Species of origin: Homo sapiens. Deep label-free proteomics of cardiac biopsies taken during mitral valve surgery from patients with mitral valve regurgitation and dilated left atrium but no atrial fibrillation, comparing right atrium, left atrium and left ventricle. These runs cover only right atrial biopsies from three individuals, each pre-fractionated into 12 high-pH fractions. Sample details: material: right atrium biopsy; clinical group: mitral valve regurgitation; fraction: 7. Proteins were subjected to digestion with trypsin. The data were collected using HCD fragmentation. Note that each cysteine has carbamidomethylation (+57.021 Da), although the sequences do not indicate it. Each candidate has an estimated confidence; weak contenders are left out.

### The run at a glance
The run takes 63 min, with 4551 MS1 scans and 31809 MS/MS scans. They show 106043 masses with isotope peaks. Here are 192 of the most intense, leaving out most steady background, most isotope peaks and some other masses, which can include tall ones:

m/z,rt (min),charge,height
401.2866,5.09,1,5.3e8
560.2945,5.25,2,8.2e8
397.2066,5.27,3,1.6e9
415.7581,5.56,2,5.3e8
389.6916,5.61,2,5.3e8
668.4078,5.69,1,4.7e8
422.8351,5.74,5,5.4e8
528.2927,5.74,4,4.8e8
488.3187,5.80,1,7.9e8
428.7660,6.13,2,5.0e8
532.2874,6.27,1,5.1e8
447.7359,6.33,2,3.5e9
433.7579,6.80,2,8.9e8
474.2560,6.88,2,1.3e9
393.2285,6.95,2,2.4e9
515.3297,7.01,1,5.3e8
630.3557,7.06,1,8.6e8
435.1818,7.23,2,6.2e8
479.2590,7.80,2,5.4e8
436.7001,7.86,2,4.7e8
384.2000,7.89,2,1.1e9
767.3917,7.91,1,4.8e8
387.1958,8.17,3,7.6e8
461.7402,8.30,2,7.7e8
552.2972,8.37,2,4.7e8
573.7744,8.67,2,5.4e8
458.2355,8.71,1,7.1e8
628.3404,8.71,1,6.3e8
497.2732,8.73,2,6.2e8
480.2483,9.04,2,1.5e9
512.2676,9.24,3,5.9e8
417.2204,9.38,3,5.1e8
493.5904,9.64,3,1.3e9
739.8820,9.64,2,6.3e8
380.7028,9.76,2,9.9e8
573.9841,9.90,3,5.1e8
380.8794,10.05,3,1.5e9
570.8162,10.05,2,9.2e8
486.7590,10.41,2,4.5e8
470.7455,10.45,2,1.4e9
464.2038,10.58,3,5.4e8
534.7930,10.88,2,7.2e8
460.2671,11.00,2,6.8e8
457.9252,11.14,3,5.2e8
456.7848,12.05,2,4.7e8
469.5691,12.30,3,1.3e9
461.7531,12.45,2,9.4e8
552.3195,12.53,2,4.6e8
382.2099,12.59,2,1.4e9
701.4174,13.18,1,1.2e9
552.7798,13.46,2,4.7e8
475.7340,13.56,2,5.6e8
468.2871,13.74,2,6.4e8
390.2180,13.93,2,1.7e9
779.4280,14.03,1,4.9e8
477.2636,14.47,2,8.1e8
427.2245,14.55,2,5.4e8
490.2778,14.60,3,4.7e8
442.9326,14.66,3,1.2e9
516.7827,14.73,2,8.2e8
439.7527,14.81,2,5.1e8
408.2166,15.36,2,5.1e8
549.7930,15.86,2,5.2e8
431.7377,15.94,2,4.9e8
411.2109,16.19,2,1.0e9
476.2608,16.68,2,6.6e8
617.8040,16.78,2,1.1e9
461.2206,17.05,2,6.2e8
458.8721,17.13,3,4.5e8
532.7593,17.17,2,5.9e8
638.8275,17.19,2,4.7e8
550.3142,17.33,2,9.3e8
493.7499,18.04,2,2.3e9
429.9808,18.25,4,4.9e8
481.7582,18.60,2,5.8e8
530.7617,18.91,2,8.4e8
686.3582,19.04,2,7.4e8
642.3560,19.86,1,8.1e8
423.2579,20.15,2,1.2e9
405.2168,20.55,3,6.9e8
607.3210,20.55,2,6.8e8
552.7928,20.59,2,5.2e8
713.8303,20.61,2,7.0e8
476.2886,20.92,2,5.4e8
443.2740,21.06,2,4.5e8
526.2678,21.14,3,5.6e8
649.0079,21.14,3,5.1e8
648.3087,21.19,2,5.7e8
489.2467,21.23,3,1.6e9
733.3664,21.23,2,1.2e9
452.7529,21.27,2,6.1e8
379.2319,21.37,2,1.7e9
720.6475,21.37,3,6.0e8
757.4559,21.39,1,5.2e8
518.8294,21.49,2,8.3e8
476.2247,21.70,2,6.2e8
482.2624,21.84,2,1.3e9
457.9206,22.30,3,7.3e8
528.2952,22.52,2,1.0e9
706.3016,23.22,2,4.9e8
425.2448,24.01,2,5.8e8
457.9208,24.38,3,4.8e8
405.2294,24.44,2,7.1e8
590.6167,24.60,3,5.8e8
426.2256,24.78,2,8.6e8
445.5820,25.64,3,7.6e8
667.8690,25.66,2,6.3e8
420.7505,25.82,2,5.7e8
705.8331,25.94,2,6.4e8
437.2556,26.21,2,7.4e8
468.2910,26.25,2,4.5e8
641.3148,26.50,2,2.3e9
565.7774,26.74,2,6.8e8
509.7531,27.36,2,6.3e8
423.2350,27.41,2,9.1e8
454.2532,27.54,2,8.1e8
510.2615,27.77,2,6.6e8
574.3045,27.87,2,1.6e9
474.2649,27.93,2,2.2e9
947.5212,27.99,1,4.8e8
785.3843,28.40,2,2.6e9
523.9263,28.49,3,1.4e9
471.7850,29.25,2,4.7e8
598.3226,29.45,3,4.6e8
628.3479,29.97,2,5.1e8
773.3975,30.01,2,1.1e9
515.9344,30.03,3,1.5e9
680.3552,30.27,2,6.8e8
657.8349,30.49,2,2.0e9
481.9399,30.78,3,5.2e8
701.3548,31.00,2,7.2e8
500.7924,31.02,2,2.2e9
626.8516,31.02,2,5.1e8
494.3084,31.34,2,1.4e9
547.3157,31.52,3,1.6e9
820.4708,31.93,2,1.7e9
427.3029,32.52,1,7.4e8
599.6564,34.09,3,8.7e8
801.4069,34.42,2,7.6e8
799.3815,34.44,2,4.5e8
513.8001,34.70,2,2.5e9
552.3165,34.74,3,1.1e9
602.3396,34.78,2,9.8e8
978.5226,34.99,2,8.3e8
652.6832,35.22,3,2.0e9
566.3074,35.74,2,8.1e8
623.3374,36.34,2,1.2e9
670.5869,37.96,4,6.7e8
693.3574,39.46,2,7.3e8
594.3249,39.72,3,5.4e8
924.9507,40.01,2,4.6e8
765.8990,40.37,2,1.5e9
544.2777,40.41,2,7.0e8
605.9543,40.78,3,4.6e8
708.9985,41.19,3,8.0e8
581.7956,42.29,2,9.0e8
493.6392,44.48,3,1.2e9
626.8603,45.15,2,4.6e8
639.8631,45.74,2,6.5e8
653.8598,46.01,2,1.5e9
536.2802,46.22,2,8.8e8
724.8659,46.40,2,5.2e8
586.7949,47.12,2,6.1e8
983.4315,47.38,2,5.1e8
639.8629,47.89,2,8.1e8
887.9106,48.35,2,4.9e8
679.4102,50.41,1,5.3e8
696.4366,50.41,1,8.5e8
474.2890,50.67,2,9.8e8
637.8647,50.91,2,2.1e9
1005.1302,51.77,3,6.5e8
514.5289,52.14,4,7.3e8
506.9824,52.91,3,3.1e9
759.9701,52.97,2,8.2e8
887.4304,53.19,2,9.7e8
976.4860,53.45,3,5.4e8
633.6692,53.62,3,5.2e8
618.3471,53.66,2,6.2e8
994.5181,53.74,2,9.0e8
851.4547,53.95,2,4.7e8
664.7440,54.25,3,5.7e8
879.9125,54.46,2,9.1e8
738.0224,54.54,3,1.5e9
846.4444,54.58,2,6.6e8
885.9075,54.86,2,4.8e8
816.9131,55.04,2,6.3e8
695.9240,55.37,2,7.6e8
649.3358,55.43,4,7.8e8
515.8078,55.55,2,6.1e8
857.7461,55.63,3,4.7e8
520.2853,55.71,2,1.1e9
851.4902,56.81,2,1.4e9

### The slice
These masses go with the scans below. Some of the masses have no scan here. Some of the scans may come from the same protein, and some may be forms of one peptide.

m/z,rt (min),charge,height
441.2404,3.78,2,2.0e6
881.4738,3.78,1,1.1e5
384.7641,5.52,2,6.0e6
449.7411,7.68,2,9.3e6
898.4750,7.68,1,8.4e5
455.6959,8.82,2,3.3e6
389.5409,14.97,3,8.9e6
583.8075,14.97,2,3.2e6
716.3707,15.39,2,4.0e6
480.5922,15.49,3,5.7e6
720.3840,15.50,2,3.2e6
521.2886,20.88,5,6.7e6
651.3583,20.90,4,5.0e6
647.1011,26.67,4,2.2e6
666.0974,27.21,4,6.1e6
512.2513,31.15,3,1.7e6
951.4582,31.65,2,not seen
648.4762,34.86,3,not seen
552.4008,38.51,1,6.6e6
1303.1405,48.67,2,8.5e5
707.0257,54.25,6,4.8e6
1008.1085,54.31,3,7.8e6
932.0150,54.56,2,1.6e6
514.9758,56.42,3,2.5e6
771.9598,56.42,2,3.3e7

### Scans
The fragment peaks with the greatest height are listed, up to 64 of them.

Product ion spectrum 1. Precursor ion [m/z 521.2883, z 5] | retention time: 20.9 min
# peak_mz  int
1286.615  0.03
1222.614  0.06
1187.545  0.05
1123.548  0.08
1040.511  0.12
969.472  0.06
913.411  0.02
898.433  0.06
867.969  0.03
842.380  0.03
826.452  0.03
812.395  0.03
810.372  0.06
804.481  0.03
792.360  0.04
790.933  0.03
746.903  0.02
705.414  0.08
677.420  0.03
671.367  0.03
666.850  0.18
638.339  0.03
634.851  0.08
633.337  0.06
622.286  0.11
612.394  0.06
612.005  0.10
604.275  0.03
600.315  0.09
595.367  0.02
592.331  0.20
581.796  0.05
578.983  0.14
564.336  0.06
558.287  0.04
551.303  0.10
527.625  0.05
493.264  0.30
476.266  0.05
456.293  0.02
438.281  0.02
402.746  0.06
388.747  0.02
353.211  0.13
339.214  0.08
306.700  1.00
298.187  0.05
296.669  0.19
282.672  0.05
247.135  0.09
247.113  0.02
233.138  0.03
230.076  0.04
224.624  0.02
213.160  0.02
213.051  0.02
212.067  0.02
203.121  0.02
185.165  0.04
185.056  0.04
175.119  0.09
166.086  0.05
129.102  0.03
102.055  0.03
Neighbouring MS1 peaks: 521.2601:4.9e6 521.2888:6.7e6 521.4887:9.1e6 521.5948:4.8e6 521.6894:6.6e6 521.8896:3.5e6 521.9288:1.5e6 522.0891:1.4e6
Ion assignments: 175.119: y1 +R; 612.394: y5; 306.700: y5 2+; 790.933: y14 2+; 527.625: y14 3+; 826.452: y15 2+ +A; 551.303: y15 3+; 600.315: y16 3+ +M[Oxidation]; 633.337: y17 3+ +V; 493.264: b4; 247.135: b4 2+; 592.331: b5 +V; 296.669: b5 2+; 705.414: b6 +I; 353.211: b6 2+; 804.481: b7 +V; 402.746: b7 2+; 476.266: b8 2+ +M[Oxidation]; 595.367: y5-NH3; 298.187: y5-NH3 2+; 746.903: y13-NH3 2+; 564.336: a5; 677.420: a6; 185.165: int(VI-CO); 213.160: int(VI); 247.113: int(VM[Oxidation]); 438.281: int(PALR)
Candidate sequences:
  QRAHVIVM[Oxidation]AATNRPNSIDPALRR: 0.90
Protein: Transitional endoplasmic reticulum ATPase (VCP, P55072)

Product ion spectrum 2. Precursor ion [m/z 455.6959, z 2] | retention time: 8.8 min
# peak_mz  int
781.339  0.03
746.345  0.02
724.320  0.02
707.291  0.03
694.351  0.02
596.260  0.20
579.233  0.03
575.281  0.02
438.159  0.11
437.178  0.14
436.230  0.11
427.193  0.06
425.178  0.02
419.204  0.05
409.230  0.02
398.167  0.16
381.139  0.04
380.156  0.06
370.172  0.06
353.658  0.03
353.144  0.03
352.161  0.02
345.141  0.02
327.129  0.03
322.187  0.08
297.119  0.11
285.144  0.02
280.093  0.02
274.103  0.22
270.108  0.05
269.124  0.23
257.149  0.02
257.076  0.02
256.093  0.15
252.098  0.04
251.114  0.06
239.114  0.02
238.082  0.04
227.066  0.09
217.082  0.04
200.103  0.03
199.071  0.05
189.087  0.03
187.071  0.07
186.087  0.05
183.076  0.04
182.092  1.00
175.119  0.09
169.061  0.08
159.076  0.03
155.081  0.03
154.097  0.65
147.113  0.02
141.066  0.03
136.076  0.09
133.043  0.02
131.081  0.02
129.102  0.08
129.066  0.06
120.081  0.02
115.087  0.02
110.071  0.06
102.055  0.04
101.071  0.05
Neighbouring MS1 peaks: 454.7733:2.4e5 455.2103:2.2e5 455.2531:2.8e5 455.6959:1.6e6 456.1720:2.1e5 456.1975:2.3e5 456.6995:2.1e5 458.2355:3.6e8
Ion assignments: 175.119: y1 +R; 322.187: y2 +F; 436.230: y3 +N; 596.260: y4 +C; 724.320: y5 +Q; 781.339: y6 +G; 187.071: b2 +EG; 419.204: y3-NH3; 579.233: y4-NH3; 707.291: y5-NH3; 169.061: b2-H2O; 297.119: b3-H2O; 102.055: a1; 159.076: a2; 101.071: imm Q; 120.081: imm F; 133.043: imm C(cam)
Candidate sequences:
  EGQCNFR: 0.99
Protein: Neural cell adhesion molecule L1 (L1CAM, P32004)

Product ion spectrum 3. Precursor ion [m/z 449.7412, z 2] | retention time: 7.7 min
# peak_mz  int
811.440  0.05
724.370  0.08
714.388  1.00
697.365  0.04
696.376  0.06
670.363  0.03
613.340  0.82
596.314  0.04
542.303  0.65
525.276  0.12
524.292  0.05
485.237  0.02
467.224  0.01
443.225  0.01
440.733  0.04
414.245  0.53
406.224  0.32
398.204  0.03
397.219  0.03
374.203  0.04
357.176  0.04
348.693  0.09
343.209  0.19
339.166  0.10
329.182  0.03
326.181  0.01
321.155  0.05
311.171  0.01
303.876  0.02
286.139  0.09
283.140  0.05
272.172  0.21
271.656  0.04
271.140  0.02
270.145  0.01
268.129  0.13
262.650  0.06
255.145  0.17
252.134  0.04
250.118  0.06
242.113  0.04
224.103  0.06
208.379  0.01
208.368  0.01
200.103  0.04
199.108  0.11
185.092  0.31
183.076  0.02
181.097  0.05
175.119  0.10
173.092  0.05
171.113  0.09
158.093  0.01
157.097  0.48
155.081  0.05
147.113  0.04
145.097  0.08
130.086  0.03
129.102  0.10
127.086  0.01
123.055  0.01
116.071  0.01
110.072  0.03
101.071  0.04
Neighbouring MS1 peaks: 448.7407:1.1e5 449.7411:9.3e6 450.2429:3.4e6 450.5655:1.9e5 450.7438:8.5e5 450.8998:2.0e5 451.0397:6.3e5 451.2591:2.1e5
Ion assignments: 175.119: y1 +R; 272.172: y2 +P; 343.209: y3 +A; 414.245: y4 +A; 542.303: y5 +Q; 271.656: y5 2+; 613.340: y6 +A; 714.388: y7 +T; 811.440: y8 +P; 406.224: y8 2+; 185.092: b2 +SP; 286.139: b3 +T; 357.176: b4 +A; 485.237: b5 +Q; 158.093: y1-NH3; 255.145: y2-NH3; 326.181: y3-NH3; 397.219: y4-NH3; 525.276: y5-NH3; 596.314: y6-NH3; 696.376: y7-H2O; 697.365: y7-NH3; 348.693: y7-H2O 2+; 268.129: b3-H2O; 339.166: b4-H2O; 467.224: b5-H2O; 157.097: a2; 329.182: a4; 440.733: parent-H2O 2+; 145.097: int(TA-CO); 155.081: int(TA-H2O); 171.113: int(PT-CO); 173.092: int(TA); 181.097: int(PT-H2O); 199.108: int(PT); 200.103: int(AQ); 252.134: int(PTA-H2O); 270.145: int(PTA); 271.140: int(AQA); 398.204: int(PTAQ); 101.071: imm Q
Candidate sequences:
  SPTAQAAPR: 0.99
Protein: Isoform 2 of KH domain-containing RNA-binding protein QKI (QKI, Q96PU8-3) (or a close relative)

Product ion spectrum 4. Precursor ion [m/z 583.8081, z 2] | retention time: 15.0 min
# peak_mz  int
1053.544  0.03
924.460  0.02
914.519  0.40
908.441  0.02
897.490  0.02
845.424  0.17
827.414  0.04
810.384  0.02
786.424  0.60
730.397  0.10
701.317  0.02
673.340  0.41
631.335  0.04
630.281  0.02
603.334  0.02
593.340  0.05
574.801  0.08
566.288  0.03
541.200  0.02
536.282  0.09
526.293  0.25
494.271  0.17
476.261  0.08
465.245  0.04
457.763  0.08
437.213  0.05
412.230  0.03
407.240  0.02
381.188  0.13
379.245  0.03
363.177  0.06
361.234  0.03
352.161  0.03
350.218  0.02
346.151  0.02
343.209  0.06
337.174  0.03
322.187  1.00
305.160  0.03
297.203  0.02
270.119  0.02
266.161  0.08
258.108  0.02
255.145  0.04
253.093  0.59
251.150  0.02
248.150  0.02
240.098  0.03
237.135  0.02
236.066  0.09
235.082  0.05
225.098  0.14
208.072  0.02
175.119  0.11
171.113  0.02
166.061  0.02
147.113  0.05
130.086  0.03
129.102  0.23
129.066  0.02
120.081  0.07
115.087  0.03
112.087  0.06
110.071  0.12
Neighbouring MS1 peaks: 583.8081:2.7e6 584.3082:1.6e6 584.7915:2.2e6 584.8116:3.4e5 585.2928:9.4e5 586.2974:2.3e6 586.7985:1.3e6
Ion assignments: 175.119: y1 +R; 322.187: y2 +F; 437.213: y3 +D; 536.282: y4 +V; 673.340: y5 +H; 337.174: y5 2+; 786.424: y6 +L; 914.519: y7 +K; 457.763: y7 2+; 526.293: y8 2+ +H; 253.093: b2 +DH; 381.188: b3 +K; 494.271: b4 +L; 631.335: b5 +H; 730.397: b6 +V; 845.424: b7 +D; 305.160: y2-NH3; 897.490: y7-NH3; 235.082: b2-H2O; 363.177: b3-H2O; 476.261: b4-H2O; 827.414: b7-H2O; 225.098: a2; 603.334: a5; 574.801: parent-H2O 2+; 237.135: int(HV); 251.150: int(LH); 266.161: int(HK); 350.218: int(LHV); 352.161: int(HVD); 379.245: int(HKL); 465.245: int(LHVD); 110.071: imm H; 112.087: imm R-NH3; 120.081: imm F
Candidate sequences:
  DHKLHVDFR: 0.99
Protein: Small ribosomal subunit protein mS40 (MRPS18B, Q9Y676)

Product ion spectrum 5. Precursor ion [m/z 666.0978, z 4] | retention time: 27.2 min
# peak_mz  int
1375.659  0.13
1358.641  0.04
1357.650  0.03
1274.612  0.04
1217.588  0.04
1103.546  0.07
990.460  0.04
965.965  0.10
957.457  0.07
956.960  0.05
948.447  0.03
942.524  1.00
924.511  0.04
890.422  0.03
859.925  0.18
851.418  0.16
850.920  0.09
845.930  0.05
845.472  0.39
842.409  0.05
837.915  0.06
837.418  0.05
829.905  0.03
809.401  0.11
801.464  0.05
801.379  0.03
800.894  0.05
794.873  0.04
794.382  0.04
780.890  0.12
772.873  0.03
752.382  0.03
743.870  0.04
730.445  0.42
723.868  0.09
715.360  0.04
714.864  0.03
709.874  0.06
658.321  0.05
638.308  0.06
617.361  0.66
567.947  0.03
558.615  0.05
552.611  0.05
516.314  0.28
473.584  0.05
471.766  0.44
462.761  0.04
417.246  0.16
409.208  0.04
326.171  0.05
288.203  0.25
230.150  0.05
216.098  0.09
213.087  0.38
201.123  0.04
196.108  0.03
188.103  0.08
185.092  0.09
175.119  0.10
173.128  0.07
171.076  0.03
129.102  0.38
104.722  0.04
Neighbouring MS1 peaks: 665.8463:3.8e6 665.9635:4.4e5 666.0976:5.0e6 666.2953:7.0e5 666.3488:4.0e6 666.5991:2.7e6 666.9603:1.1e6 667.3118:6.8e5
Ion assignments: 175.119: y1 +R; 288.203: y2 +I; 417.246: y3 +E; 516.314: y4 +V; 617.361: y5 +T; 730.445: y6 +I; 845.472: y7 +D; 942.524: y8 +P; 471.766: y8 2+; 216.098: b2 +NT; 723.868: b12 2+; 780.890: b13 2+ +N; 809.401: b14 2+ +G; 859.925: b15 2+ +T; 965.965: b17 2+ +PD; 924.511: y8-H2O; 462.761: y8-H2O 2+; 658.321: b11-H2O 2+; 714.864: b12-H2O 2+; 715.360: b12-NH3 2+; 800.894: b14-NH3 2+; 850.920: b15-H2O 2+; 851.418: b15-NH3 2+; 956.960: b17-H2O 2+; 957.457: b17-NH3 2+; 188.103: a2; 173.128: int(SI-CO); 185.092: int(PD-CO); 201.123: int(SI); 213.087: int(PD); 230.150: int(TK); 326.171: int(PDI)
Candidate sequences:
  NTKPYRKDENSINGTPDITVEIR selected as M+1: 0.99
Protein: Glycogen debranching enzyme (AGL, P35573)

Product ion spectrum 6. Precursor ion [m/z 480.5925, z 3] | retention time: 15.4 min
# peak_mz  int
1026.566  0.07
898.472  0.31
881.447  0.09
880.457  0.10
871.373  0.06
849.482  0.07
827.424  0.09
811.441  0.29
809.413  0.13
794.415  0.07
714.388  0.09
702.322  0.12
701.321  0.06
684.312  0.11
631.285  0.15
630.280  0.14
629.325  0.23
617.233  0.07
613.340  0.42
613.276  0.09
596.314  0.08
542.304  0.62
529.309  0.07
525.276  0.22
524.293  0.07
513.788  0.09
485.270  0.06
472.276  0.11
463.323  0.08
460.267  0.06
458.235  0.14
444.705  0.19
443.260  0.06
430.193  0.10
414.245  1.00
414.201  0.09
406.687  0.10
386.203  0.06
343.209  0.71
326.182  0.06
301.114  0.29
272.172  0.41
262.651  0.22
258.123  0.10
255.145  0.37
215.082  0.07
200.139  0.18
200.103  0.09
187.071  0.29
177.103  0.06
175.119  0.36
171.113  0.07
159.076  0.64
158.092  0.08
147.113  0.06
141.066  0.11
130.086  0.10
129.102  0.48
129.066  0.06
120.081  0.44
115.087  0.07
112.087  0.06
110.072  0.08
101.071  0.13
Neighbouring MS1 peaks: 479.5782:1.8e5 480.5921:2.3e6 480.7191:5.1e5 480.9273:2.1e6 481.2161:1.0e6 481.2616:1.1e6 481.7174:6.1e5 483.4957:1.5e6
Against scan 3, the neutral mass is about 541.29 Da heavier. Shared peaks include that scan's y1, y2, y3, y4, y6, y7 and y8. Moved by the same mass: that scan's b3 to 827.424 (b8 here).
Ion assignments: 175.119: y1 +R; 272.172: y2 +P; 343.209: y3 +A; 414.245: y4 +A; 613.340: y6 +AQ; 714.388: y7 +T; 811.441: y8 +P; 1026.566: y10 +KS; 513.788: y10 2+; 187.071: b2 +DA; 301.114: b3 +N; 414.201: b4 +I; 629.325: b6 +KS; 827.424: b8 +PT; 158.092: y1-NH3; 255.145: y2-NH3; 326.182: y3-NH3; 596.314: y6-NH3; 794.415: y8-NH3; 809.413: b8-H2O; 880.457: b9-H2O; 159.076: a2; 386.203: a4; 200.103: int(AQ); 443.260: int(NIKS); 101.071: imm Q; 112.087: imm R-NH3
Candidate sequences:
  DANIKSPTAQAAPR: 0.99
Protein: Isoform 2 of KH domain-containing RNA-binding protein QKI (QKI, Q96PU8-3) (or a close relative)

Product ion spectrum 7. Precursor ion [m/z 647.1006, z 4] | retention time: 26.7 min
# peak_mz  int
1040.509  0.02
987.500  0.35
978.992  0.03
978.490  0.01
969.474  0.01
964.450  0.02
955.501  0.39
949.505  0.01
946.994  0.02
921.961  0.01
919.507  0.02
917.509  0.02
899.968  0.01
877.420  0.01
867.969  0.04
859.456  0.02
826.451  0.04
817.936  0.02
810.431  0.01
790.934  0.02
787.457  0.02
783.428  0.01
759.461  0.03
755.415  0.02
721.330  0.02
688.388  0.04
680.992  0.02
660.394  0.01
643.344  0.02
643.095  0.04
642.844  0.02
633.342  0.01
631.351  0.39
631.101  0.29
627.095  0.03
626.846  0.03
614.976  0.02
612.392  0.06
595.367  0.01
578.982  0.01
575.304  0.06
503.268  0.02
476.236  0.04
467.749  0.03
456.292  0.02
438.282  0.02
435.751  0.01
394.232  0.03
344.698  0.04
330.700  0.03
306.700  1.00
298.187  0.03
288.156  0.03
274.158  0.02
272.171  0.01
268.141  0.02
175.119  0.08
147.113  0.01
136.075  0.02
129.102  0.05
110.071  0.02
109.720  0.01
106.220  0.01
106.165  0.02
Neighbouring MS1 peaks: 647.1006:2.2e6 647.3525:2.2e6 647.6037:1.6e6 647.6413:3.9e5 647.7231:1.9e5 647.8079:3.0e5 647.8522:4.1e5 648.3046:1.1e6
Against scan 1, the neutral mass is about 17.03 Da lighter. The peaks in common include scan 1's y1, y5, y5 2+, y14 2+, y15 2+ and y17 3+. Shifted by that mass, divided by the ion's charge: that scan's b4 to 476.236, b5 to 575.304, b5 2+ to 288.156, b6 to 688.388, b6 2+ to 344.698.
Ion assignments: 175.119: y1 +R; 612.392: y5; 306.700: y5 2+; 755.415: y13 2+; 790.934: y14 2+ +A; 826.451: y15 2+ +A; 899.968: y16 2+ +M[Oxidation]; 949.505: y17 2+ +V; 633.342: y17 3+; 268.141: b2 +[Gln->pyro-Glu]-QR; 476.236: b4 +AH; 575.304: b5 +V; 288.156: b5 2+; 688.388: b6 +I; 344.698: b6 2+; 787.457: b7 +V; 394.232: b7 2+; 467.749: b8 2+ +M[Oxidation]; 503.268: b9 2+ +A; 987.500: b18 2+; 595.367: y5-NH3; 298.187: y5-NH3 2+; 817.936: y15-NH3 2+; 867.969: y16-CH4SO 2+; 917.509: y17-CH4SO 2+; 978.490: b18-H2O 2+; 978.992: b18-NH3 2+; 660.394: a6; 759.461: a7; 631.101: parent-CH4SO 4+; 642.844: parent-NH3 4+; 438.282: int(PALR); 110.071: imm H; 631.351: parent-CH4SO 4+ 13C; 643.095: parent-NH3 4+ 13C; 643.344: parent-NH3 4+ 13C2
Candidate sequences:
  [Gln->pyro-Glu]-QRAHVIVM[Oxidation]AATNRPNSIDPALRR: 0.90
Protein: Transitional endoplasmic reticulum ATPase (VCP, P55072)

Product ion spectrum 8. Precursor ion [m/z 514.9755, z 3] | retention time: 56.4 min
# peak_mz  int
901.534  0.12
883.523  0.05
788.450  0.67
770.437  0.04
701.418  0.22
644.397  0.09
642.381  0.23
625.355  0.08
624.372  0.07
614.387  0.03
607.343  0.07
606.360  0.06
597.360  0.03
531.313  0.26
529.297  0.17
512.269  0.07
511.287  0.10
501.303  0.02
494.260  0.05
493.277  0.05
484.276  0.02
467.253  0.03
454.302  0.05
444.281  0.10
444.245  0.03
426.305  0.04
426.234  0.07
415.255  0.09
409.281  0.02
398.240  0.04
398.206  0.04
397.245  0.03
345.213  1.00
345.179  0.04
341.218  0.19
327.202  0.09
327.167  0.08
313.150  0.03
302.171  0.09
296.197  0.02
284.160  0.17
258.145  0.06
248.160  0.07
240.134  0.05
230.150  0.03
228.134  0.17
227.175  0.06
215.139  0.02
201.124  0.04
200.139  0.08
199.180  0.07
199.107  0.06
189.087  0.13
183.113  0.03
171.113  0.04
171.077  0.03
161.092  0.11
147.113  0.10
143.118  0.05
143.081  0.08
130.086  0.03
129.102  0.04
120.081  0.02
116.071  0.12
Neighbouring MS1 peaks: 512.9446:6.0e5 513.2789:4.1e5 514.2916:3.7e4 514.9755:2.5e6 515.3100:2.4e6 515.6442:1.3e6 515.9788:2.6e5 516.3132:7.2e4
Ion assignments: 147.113: y1 +K; 248.160: y2 +T; 345.213: y3 +P; 444.281: y4 +V; 531.313: y5 +S; 644.397: y6 +L; 701.418: y7 +G; 788.450: y8 +S; 901.534: y9 +L; 189.087: b2 +ST; 302.171: b3 +L; 415.255: b4 +L; 529.297: b5 +N; 642.381: b6 +I; 129.102: y1-H2O; 130.086: y1-NH3; 230.150: y2-H2O; 116.071: y2-NH3 2+; 327.202: y3-H2O; 770.437: y8-H2O; 883.523: y9-H2O; 171.077: b2-H2O; 284.160: b3-H2O; 397.245: b4-H2O; 511.287: b5-H2O; 512.269: b5-NH3; 624.372: b6-H2O; 625.355: b6-NH3; 161.092: a2; 501.303: a5; 614.387: a6; 143.118: int(GL-CO); 171.113: int(GL); 183.113: int(LS-H2O); 199.107: int(PT); 199.180: int(LL-CO); 200.139: int(LN-CO); 201.124: int(LS); 215.139: int(TL); 227.175: int(LL); 228.134: int(LN); 240.134: int(LSG-H2O); 258.145: int(LSG); 341.218: int(LLN); 345.179: int(SGLS); 454.302: int(LLNI)
Candidate sequences:
  STLLNILSGLSVPTK: 0.99
Protein: ABC-type organic anion transporter ABCA8 (ABCA8, O94911)

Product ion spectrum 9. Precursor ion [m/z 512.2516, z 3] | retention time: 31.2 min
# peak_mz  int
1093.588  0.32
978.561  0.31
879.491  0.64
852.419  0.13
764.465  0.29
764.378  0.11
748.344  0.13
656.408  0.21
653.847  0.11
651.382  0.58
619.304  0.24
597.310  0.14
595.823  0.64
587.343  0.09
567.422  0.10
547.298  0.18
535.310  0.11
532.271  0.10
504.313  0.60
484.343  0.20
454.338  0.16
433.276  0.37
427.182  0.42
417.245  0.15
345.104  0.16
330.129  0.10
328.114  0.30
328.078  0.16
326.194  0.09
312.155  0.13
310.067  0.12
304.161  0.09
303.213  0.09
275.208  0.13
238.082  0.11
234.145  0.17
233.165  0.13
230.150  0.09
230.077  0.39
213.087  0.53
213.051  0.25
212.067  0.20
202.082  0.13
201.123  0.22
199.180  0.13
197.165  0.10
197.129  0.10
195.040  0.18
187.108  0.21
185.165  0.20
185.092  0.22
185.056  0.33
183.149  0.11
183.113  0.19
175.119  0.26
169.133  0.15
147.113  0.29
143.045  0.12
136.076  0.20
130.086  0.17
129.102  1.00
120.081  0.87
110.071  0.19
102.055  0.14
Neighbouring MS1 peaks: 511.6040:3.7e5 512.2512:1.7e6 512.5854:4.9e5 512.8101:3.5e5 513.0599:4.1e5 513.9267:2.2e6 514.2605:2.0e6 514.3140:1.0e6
Ion assignments: 147.113: y1 +K; 275.208: y2 +K; 433.276: y4 +GT; 504.313: y5 +A; 651.382: y6 +F; 326.194: y6 2+; 764.465: y7 +L; 879.491: y8 +D; 978.561: y9 +V; 1093.588: y10 +D; 547.298: y10 2+; 595.823: y11 2+ +P; 230.077: b2 +DN; 345.104: b3 +D; 129.102: y1-H2O; 130.086: y1-NH3; 212.067: b2-H2O; 213.051: b2-NH3; 328.078: b3-NH3; 202.082: a2; 185.092: int(DP-CO); 213.087: int(DP); 230.150: int(TK); 312.155: int(PDV); 328.114: int(DPD); 330.129: int(DVD); 427.182: int(DPDV); 120.081: imm F
Candidate sequences:
  DNDPDVDLFAGTKK: 0.99
Protein: WASH complex subunit 2A (WASHC2A, Q641Q2) (or a close relative)

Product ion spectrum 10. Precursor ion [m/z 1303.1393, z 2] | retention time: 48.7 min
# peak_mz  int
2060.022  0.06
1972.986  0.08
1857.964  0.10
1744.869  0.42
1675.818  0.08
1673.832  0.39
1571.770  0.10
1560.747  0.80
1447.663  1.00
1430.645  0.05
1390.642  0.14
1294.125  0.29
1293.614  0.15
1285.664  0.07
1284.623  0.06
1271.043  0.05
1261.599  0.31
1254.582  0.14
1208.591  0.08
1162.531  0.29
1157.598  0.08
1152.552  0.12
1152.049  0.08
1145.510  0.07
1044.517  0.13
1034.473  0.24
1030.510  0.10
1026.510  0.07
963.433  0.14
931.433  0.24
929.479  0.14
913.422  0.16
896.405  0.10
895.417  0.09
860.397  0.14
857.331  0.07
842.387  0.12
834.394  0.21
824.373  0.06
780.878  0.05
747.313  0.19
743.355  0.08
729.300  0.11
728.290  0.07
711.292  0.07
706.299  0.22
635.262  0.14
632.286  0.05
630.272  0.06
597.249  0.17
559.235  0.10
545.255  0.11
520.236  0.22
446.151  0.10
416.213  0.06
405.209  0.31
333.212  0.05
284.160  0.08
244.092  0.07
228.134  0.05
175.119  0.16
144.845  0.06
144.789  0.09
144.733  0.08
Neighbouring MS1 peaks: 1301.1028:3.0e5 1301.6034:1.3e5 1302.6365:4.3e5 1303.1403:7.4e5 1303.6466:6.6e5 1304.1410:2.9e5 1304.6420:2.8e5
Ion assignments: 175.119: y1 +R; 405.209: y3 +TE; 520.236: y4 +D; 635.262: y5 +D; 706.299: y6 +A; 834.394: y7 +K; 963.433: y8 +E; 1034.473: y9 +A; 1162.531: y10 +Q; 1261.599: y11 +V; 1390.642: y12 +E; 1447.663: y13 +G; 1560.747: y14 +L; 780.878: y14 2+; 1673.832: y15 +I; 1744.869: y16 +A; 1857.964: y17 +I; 929.479: y17 2+; 1972.986: y18 +D; 2060.022: y19 +S; 1030.510: y19 2+; 1152.049: y21 2+ +NE; 1208.591: y22 2+ +I; 416.213: b4; 545.255: b5 +E; 632.286: b6 +S; 747.313: b7 +D; 860.397: b8 +I; 931.433: b9 +A; 1044.517: b10 +I; 1157.598: b11 +L; 1145.510: y10-NH3; 1430.645: y13-NH3; 284.160: b3-H2O; 729.300: b7-H2O; 842.387: b8-H2O; 913.422: b9-H2O; 1026.510: b10-H2O; 1294.125: parent-NH3 2+; 228.134: int(IN); 244.092: int(NE); 446.151: int(NESD); 1152.552: y21 2+ 13C
Candidate sequences:
  STINESDIAILGEVQAEKADDTER selected as M+1: 0.99
Protein: ABC-type organic anion transporter ABCA8 (ABCA8, O94911)

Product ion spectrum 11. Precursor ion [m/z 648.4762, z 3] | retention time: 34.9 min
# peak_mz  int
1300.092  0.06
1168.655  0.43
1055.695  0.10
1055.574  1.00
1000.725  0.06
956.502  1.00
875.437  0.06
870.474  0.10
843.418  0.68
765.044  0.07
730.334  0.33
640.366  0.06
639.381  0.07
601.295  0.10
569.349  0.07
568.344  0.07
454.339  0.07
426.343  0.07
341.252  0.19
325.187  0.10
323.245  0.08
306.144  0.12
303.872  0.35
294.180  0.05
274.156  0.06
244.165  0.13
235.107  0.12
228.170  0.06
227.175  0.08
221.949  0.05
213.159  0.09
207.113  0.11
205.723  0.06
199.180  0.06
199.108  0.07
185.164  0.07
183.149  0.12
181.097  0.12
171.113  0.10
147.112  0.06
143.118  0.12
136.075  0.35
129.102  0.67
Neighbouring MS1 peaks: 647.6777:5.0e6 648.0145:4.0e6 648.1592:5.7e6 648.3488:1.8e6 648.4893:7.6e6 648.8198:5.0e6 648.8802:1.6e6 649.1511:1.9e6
Ion assignments: no ion series assigned
Candidate sequences: unknown

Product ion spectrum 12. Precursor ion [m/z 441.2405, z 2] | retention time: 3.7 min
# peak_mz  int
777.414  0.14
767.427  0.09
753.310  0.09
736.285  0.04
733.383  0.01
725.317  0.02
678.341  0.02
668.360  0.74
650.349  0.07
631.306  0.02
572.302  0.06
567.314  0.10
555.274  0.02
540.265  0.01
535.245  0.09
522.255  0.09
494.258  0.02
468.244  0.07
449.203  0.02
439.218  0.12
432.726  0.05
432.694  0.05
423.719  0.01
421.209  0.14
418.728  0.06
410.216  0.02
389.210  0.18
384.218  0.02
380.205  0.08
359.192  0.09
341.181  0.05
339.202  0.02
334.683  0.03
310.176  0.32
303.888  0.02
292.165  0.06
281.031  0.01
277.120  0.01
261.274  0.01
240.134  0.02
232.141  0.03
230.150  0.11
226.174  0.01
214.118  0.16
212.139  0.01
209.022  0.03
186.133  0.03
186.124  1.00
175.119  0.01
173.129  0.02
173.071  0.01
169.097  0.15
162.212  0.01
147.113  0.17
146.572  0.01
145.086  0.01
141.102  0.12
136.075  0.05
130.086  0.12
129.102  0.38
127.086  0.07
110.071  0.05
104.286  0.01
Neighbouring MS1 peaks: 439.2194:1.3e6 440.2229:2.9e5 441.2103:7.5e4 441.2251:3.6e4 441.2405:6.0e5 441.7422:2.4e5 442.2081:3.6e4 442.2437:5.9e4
Ion assignments: 147.113: y1 +K; 310.176: y2 +Y; 439.218: y3 +E; 567.314: y4 +K; 668.360: y5 +T; 334.683: y5 2+; 767.427: y6 +V; 384.218: y6 2+; 214.118: b2 +NV; 572.302: b5 +TKE; 129.102: y1-H2O; 130.086: y1-NH3; 292.165: y2-H2O; 421.209: y3-H2O; 650.349: y5-H2O; 555.274: b5-NH3; 186.124: a2; 432.726: parent-NH3 2+; 212.139: int(TK-H2O); 230.150: int(TK); 341.181: int(TKE-H2O); 359.192: int(TKE); 522.255: int(TKEY); 136.075: imm Y
Candidate sequences:
  NVTKEYK: 0.99
Protein: ABC-type organic anion transporter ABCA8 (ABCA8, O94911)

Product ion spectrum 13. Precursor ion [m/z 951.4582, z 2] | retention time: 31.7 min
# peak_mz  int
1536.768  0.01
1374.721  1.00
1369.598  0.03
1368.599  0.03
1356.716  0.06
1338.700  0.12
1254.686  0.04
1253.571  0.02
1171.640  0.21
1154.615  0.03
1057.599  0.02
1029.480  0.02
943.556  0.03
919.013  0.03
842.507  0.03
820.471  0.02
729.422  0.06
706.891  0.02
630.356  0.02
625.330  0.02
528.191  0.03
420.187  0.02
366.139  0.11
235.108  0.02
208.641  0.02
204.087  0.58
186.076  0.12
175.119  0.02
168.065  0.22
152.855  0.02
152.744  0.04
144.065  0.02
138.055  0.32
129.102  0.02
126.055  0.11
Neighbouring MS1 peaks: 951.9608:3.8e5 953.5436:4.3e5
Ion assignments: 175.119: y1 +R; 630.356: y5; 729.422: y6 +V; 842.507: y7 +I; 943.556: y8 +T; 1057.599: y9 +N; 138.055: oxonium HexNAc fragment; 144.065: oxonium HexNAc fragment; 168.065: oxonium HexNAc-2H2O; 186.076: oxonium HexNAc-H2O; 204.087: oxonium HexNAc; 366.139: oxonium HexHexNAc; 528.191: oxonium Hex2HexNAc; 1171.640: Y0; 1374.721: Y1
Candidate sequences:
  N[Glycan:HexNAc2Hex2]NTIVNELVR: 0.90
Protein: Lysosomal alpha-glucosidase (GAA, P10253)

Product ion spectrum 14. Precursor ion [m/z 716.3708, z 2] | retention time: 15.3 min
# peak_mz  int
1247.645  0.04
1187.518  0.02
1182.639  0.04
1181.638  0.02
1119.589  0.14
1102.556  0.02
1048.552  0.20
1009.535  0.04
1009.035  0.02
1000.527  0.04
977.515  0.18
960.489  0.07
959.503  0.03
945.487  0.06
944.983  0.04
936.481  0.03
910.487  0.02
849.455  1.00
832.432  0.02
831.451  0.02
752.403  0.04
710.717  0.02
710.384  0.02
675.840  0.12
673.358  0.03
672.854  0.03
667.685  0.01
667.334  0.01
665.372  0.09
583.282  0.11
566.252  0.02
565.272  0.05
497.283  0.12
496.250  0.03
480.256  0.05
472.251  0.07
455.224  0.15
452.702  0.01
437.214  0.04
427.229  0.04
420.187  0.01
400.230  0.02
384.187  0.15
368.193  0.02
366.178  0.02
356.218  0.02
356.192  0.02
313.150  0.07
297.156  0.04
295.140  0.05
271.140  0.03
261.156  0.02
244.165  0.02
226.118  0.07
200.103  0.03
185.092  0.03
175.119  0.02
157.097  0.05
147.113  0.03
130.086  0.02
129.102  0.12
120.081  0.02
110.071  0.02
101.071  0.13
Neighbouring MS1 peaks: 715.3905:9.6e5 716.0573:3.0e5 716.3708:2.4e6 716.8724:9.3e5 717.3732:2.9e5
Ion assignments: 175.119: y1 +R; 400.230: y4 +PGA; 497.283: y5 +P; 665.372: y7 +PA; 752.403: y8 +S; 849.455: y9 +P; 977.515: y10 +Q; 1048.552: y11 +A; 1119.589: y12 +A; 1247.645: y13 +Q; 672.854: y14 2+ +P; 185.092: b2 +SP; 313.150: b3 +Q; 384.187: b4 +A; 455.224: b5 +A; 583.282: b6 +Q; 480.256: y5-NH3; 368.193: y8-NH3 2+; 831.451: y9-H2O; 832.432: y9-NH3; 959.503: y10-H2O; 960.489: y10-NH3; 1102.556: y12-NH3; 295.140: b3-H2O; 366.178: b4-H2O; 437.214: b5-H2O; 565.272: b6-H2O; 566.252: b6-NH3; 157.097: a2; 356.192: a4; 427.229: a5; 200.103: int(QA); 226.118: int(PQ); 271.140: int(QAA); 297.156: int(PQA); 496.250: int(PQAAQ); 101.071: imm Q; 673.358: y14 2+ 13C
Candidate sequences:
  SPQAAQPSPAPPGAR: 0.99
Protein: Potassium/sodium hyperpolarization-activated cyclic nucleotide-gated channel 4 (HCN4, Q9Y3Q4)

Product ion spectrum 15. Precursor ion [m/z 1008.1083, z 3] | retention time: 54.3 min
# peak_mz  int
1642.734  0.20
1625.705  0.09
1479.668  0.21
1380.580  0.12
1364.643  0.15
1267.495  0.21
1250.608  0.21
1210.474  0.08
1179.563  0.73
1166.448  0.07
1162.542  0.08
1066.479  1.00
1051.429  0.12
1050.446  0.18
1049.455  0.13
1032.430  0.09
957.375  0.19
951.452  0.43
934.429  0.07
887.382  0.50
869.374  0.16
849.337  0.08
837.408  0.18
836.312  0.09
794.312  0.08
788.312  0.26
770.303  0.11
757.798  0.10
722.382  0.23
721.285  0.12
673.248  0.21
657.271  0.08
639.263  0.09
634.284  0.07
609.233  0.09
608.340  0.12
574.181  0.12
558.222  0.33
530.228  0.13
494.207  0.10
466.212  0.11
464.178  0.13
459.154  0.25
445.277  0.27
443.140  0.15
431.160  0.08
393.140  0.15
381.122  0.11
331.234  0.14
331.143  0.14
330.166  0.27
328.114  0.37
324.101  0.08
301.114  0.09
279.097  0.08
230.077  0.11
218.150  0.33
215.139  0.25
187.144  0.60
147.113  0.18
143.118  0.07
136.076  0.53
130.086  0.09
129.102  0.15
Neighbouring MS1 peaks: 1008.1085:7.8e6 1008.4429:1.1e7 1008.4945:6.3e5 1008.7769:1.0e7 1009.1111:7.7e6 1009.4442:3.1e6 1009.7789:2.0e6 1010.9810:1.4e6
Ion assignments: 147.113: y1 +K; 218.150: y2 +A; 331.234: y3 +L; 445.277: y4 +N; 608.340: y5 +Y; 722.382: y6 +N; 837.408: y7 +D; 951.452: y8 +N; 1066.479: y9 +D; 1179.563: y10 +L; 1250.608: y11 +A; 1364.643: y12 +N; 1479.668: y13 +D; 1642.734: y14 +Y; 215.139: b2 +TL; 330.166: b3 +D; 657.271: b6 +PDD; 788.312: b7 +M; 887.382: b8 +V; 1050.446: b9 +Y; 1210.474: b10 +C; 1267.495: b11 +G; 1380.580: b12 +I; 129.102: y1-H2O; 130.086: y1-NH3; 934.429: y8-NH3; 1049.455: y9-NH3; 1162.542: y10-NH3; 1625.705: y14-NH3; 639.263: b6-H2O; 770.303: b7-H2O; 869.374: b8-H2O; 1032.430: b9-H2O; 187.144: a2; 230.077: int(DN); 279.097: int(YD); 301.114: int(DNA); 324.101: int(YC); 328.114: int(DPD); 331.143: int(CGI); 381.122: int(YCG); 393.140: int(YDN); 443.140: int(DPDD); 459.154: int(PDDM); 464.178: int(YDNA); 494.207: int(YCGI); 558.222: int(PDDMV); 721.285: int(PDDMVY); 136.076: imm Y
Candidate sequences:
  TLDPDDMVYCGIYDNALDNDNYNLAK: 0.99
Protein: Glycogen debranching enzyme (AGL, P35573)

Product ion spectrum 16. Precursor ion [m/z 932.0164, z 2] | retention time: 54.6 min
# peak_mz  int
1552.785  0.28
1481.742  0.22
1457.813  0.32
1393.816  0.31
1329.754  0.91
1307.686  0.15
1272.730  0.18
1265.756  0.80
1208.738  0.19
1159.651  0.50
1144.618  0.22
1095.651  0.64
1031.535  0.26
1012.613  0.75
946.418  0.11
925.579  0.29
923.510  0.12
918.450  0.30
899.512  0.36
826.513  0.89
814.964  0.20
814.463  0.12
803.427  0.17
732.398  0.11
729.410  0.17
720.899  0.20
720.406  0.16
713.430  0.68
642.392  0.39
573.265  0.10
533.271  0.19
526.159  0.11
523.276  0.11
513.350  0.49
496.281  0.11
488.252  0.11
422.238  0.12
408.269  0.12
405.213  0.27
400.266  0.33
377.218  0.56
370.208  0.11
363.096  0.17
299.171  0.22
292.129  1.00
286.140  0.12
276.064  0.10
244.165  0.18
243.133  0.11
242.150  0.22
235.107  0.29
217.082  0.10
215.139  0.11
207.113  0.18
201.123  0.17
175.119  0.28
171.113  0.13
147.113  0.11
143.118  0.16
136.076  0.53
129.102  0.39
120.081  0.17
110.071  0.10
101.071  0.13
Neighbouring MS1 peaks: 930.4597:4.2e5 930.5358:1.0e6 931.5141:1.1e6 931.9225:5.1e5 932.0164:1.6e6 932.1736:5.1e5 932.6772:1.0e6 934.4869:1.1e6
Ion assignments: 147.113: y1 +K; 244.165: y2 +P; 400.266: y3 +R; 513.350: y4 +I; 642.392: y5 +E; 713.430: y6 +A; 826.513: y7 +L; 925.579: y8 +V; 1012.613: y9 +S; 1159.651: y10 +M[Oxidation]; 1272.730: y11 +L; 1329.754: y12 +G; 1457.813: y13 +Q; 729.410: y13 2+; 814.463: y15 2+ +GL; 235.107: b2 +YA; 292.129: b3 +G; 405.213: b4 +L; 533.271: b5 +Q; 129.102: y1-H2O; 1095.651: y10-CH4SO; 1208.738: y11-CH4SO; 1265.756: y12-CH4SO; 1393.816: y13-CH4SO; 720.406: y13-H2O 2+; 720.899: y13-NH3 2+; 573.265: b6-NH3; 207.113: a2; 377.218: a4; 899.512: parent-CH4SO 2+; 143.118: int(GL-CO); 171.113: int(GL); 215.139: int(EI-CO); 242.150: int(LQ); 243.133: int(EI); 299.171: int(GLQ); 370.208: int(AGLQ); 101.071: imm Q; 136.076: imm Y; 814.964: y15 2+ 13C
Candidate sequences:
  YAGLQGLM[Oxidation]SVLAEIRPK selected as M+1: 0.99
Protein: Glycogen debranching enzyme (AGL, P35573)

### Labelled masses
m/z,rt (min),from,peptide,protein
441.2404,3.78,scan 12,NVTKEYK,ABCA8
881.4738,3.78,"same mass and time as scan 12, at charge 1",NVTKEYK,ABCA8
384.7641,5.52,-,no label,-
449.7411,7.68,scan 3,SPTAQAAPR,QKI (or a close relative)
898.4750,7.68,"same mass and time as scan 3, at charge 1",SPTAQAAPR,QKI (or a close relative)
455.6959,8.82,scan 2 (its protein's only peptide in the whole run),EGQCNFR,L1CAM (rests on one peptide)
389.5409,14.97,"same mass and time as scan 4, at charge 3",DHKLHVDFR,MRPS18B
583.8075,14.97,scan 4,DHKLHVDFR,MRPS18B
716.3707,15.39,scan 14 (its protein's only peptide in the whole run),SPQAAQPSPAPPGAR,HCN4 (rests on one peptide)
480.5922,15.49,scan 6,DANIKSPTAQAAPR,QKI (or a close relative)
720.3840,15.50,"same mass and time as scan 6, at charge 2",DANIKSPTAQAAPR,QKI (or a close relative)
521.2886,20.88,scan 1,QRAHVIVM[Oxidation]AATNRPNSIDPALRR,VCP
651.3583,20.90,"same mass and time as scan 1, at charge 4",QRAHVIVM[Oxidation]AATNRPNSIDPALRR,VCP
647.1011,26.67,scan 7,[Gln->pyro-Glu]-QRAHVIVM[Oxidation]AATNRPNSIDPALRR,VCP
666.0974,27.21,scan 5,NTKPYRKDENSINGTPDITVEIR selected as M+1,AGL
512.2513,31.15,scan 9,DNDPDVDLFAGTKK,WASHC2A (or a close relative)
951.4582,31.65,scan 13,N[Glycan:HexNAc2Hex2]NTIVNELVR,GAA
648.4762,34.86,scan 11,no label,-
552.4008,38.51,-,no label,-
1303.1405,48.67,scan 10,STINESDIAILGEVQAEKADDTER selected as M+1,ABCA8
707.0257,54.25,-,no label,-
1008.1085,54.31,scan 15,TLDPDDMVYCGIYDNALDNDNYNLAK,AGL
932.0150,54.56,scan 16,YAGLQGLM[Oxidation]SVLAEIRPK selected as M+1,AGL
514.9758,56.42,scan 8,STLLNILSGLSVPTK,ABCA8
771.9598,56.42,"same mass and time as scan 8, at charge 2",STLLNILSGLSVPTK,ABCA8

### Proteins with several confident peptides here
- Scans 3 and 6: 2 peptides of Isoform 2 of KH domain-containing RNA-binding protein QKI (QKI, Q96PU8-3). These scans cover residues 206-219 of its 333 residues. Each could also come from a close relative.
- Scans 5, 15 and 16: 3 peptides of Glycogen debranching enzyme (AGL, P35573). These scans cover residues 785-807, 933-949 and 1416-1441 of its 1532 residues.
- Scans 8, 10 and 12: 3 peptides of ABC-type organic anion transporter ABCA8 (ABCA8, O94911). These scans cover residues 484-490, 523-537 and 794-817 of its 1621 residues.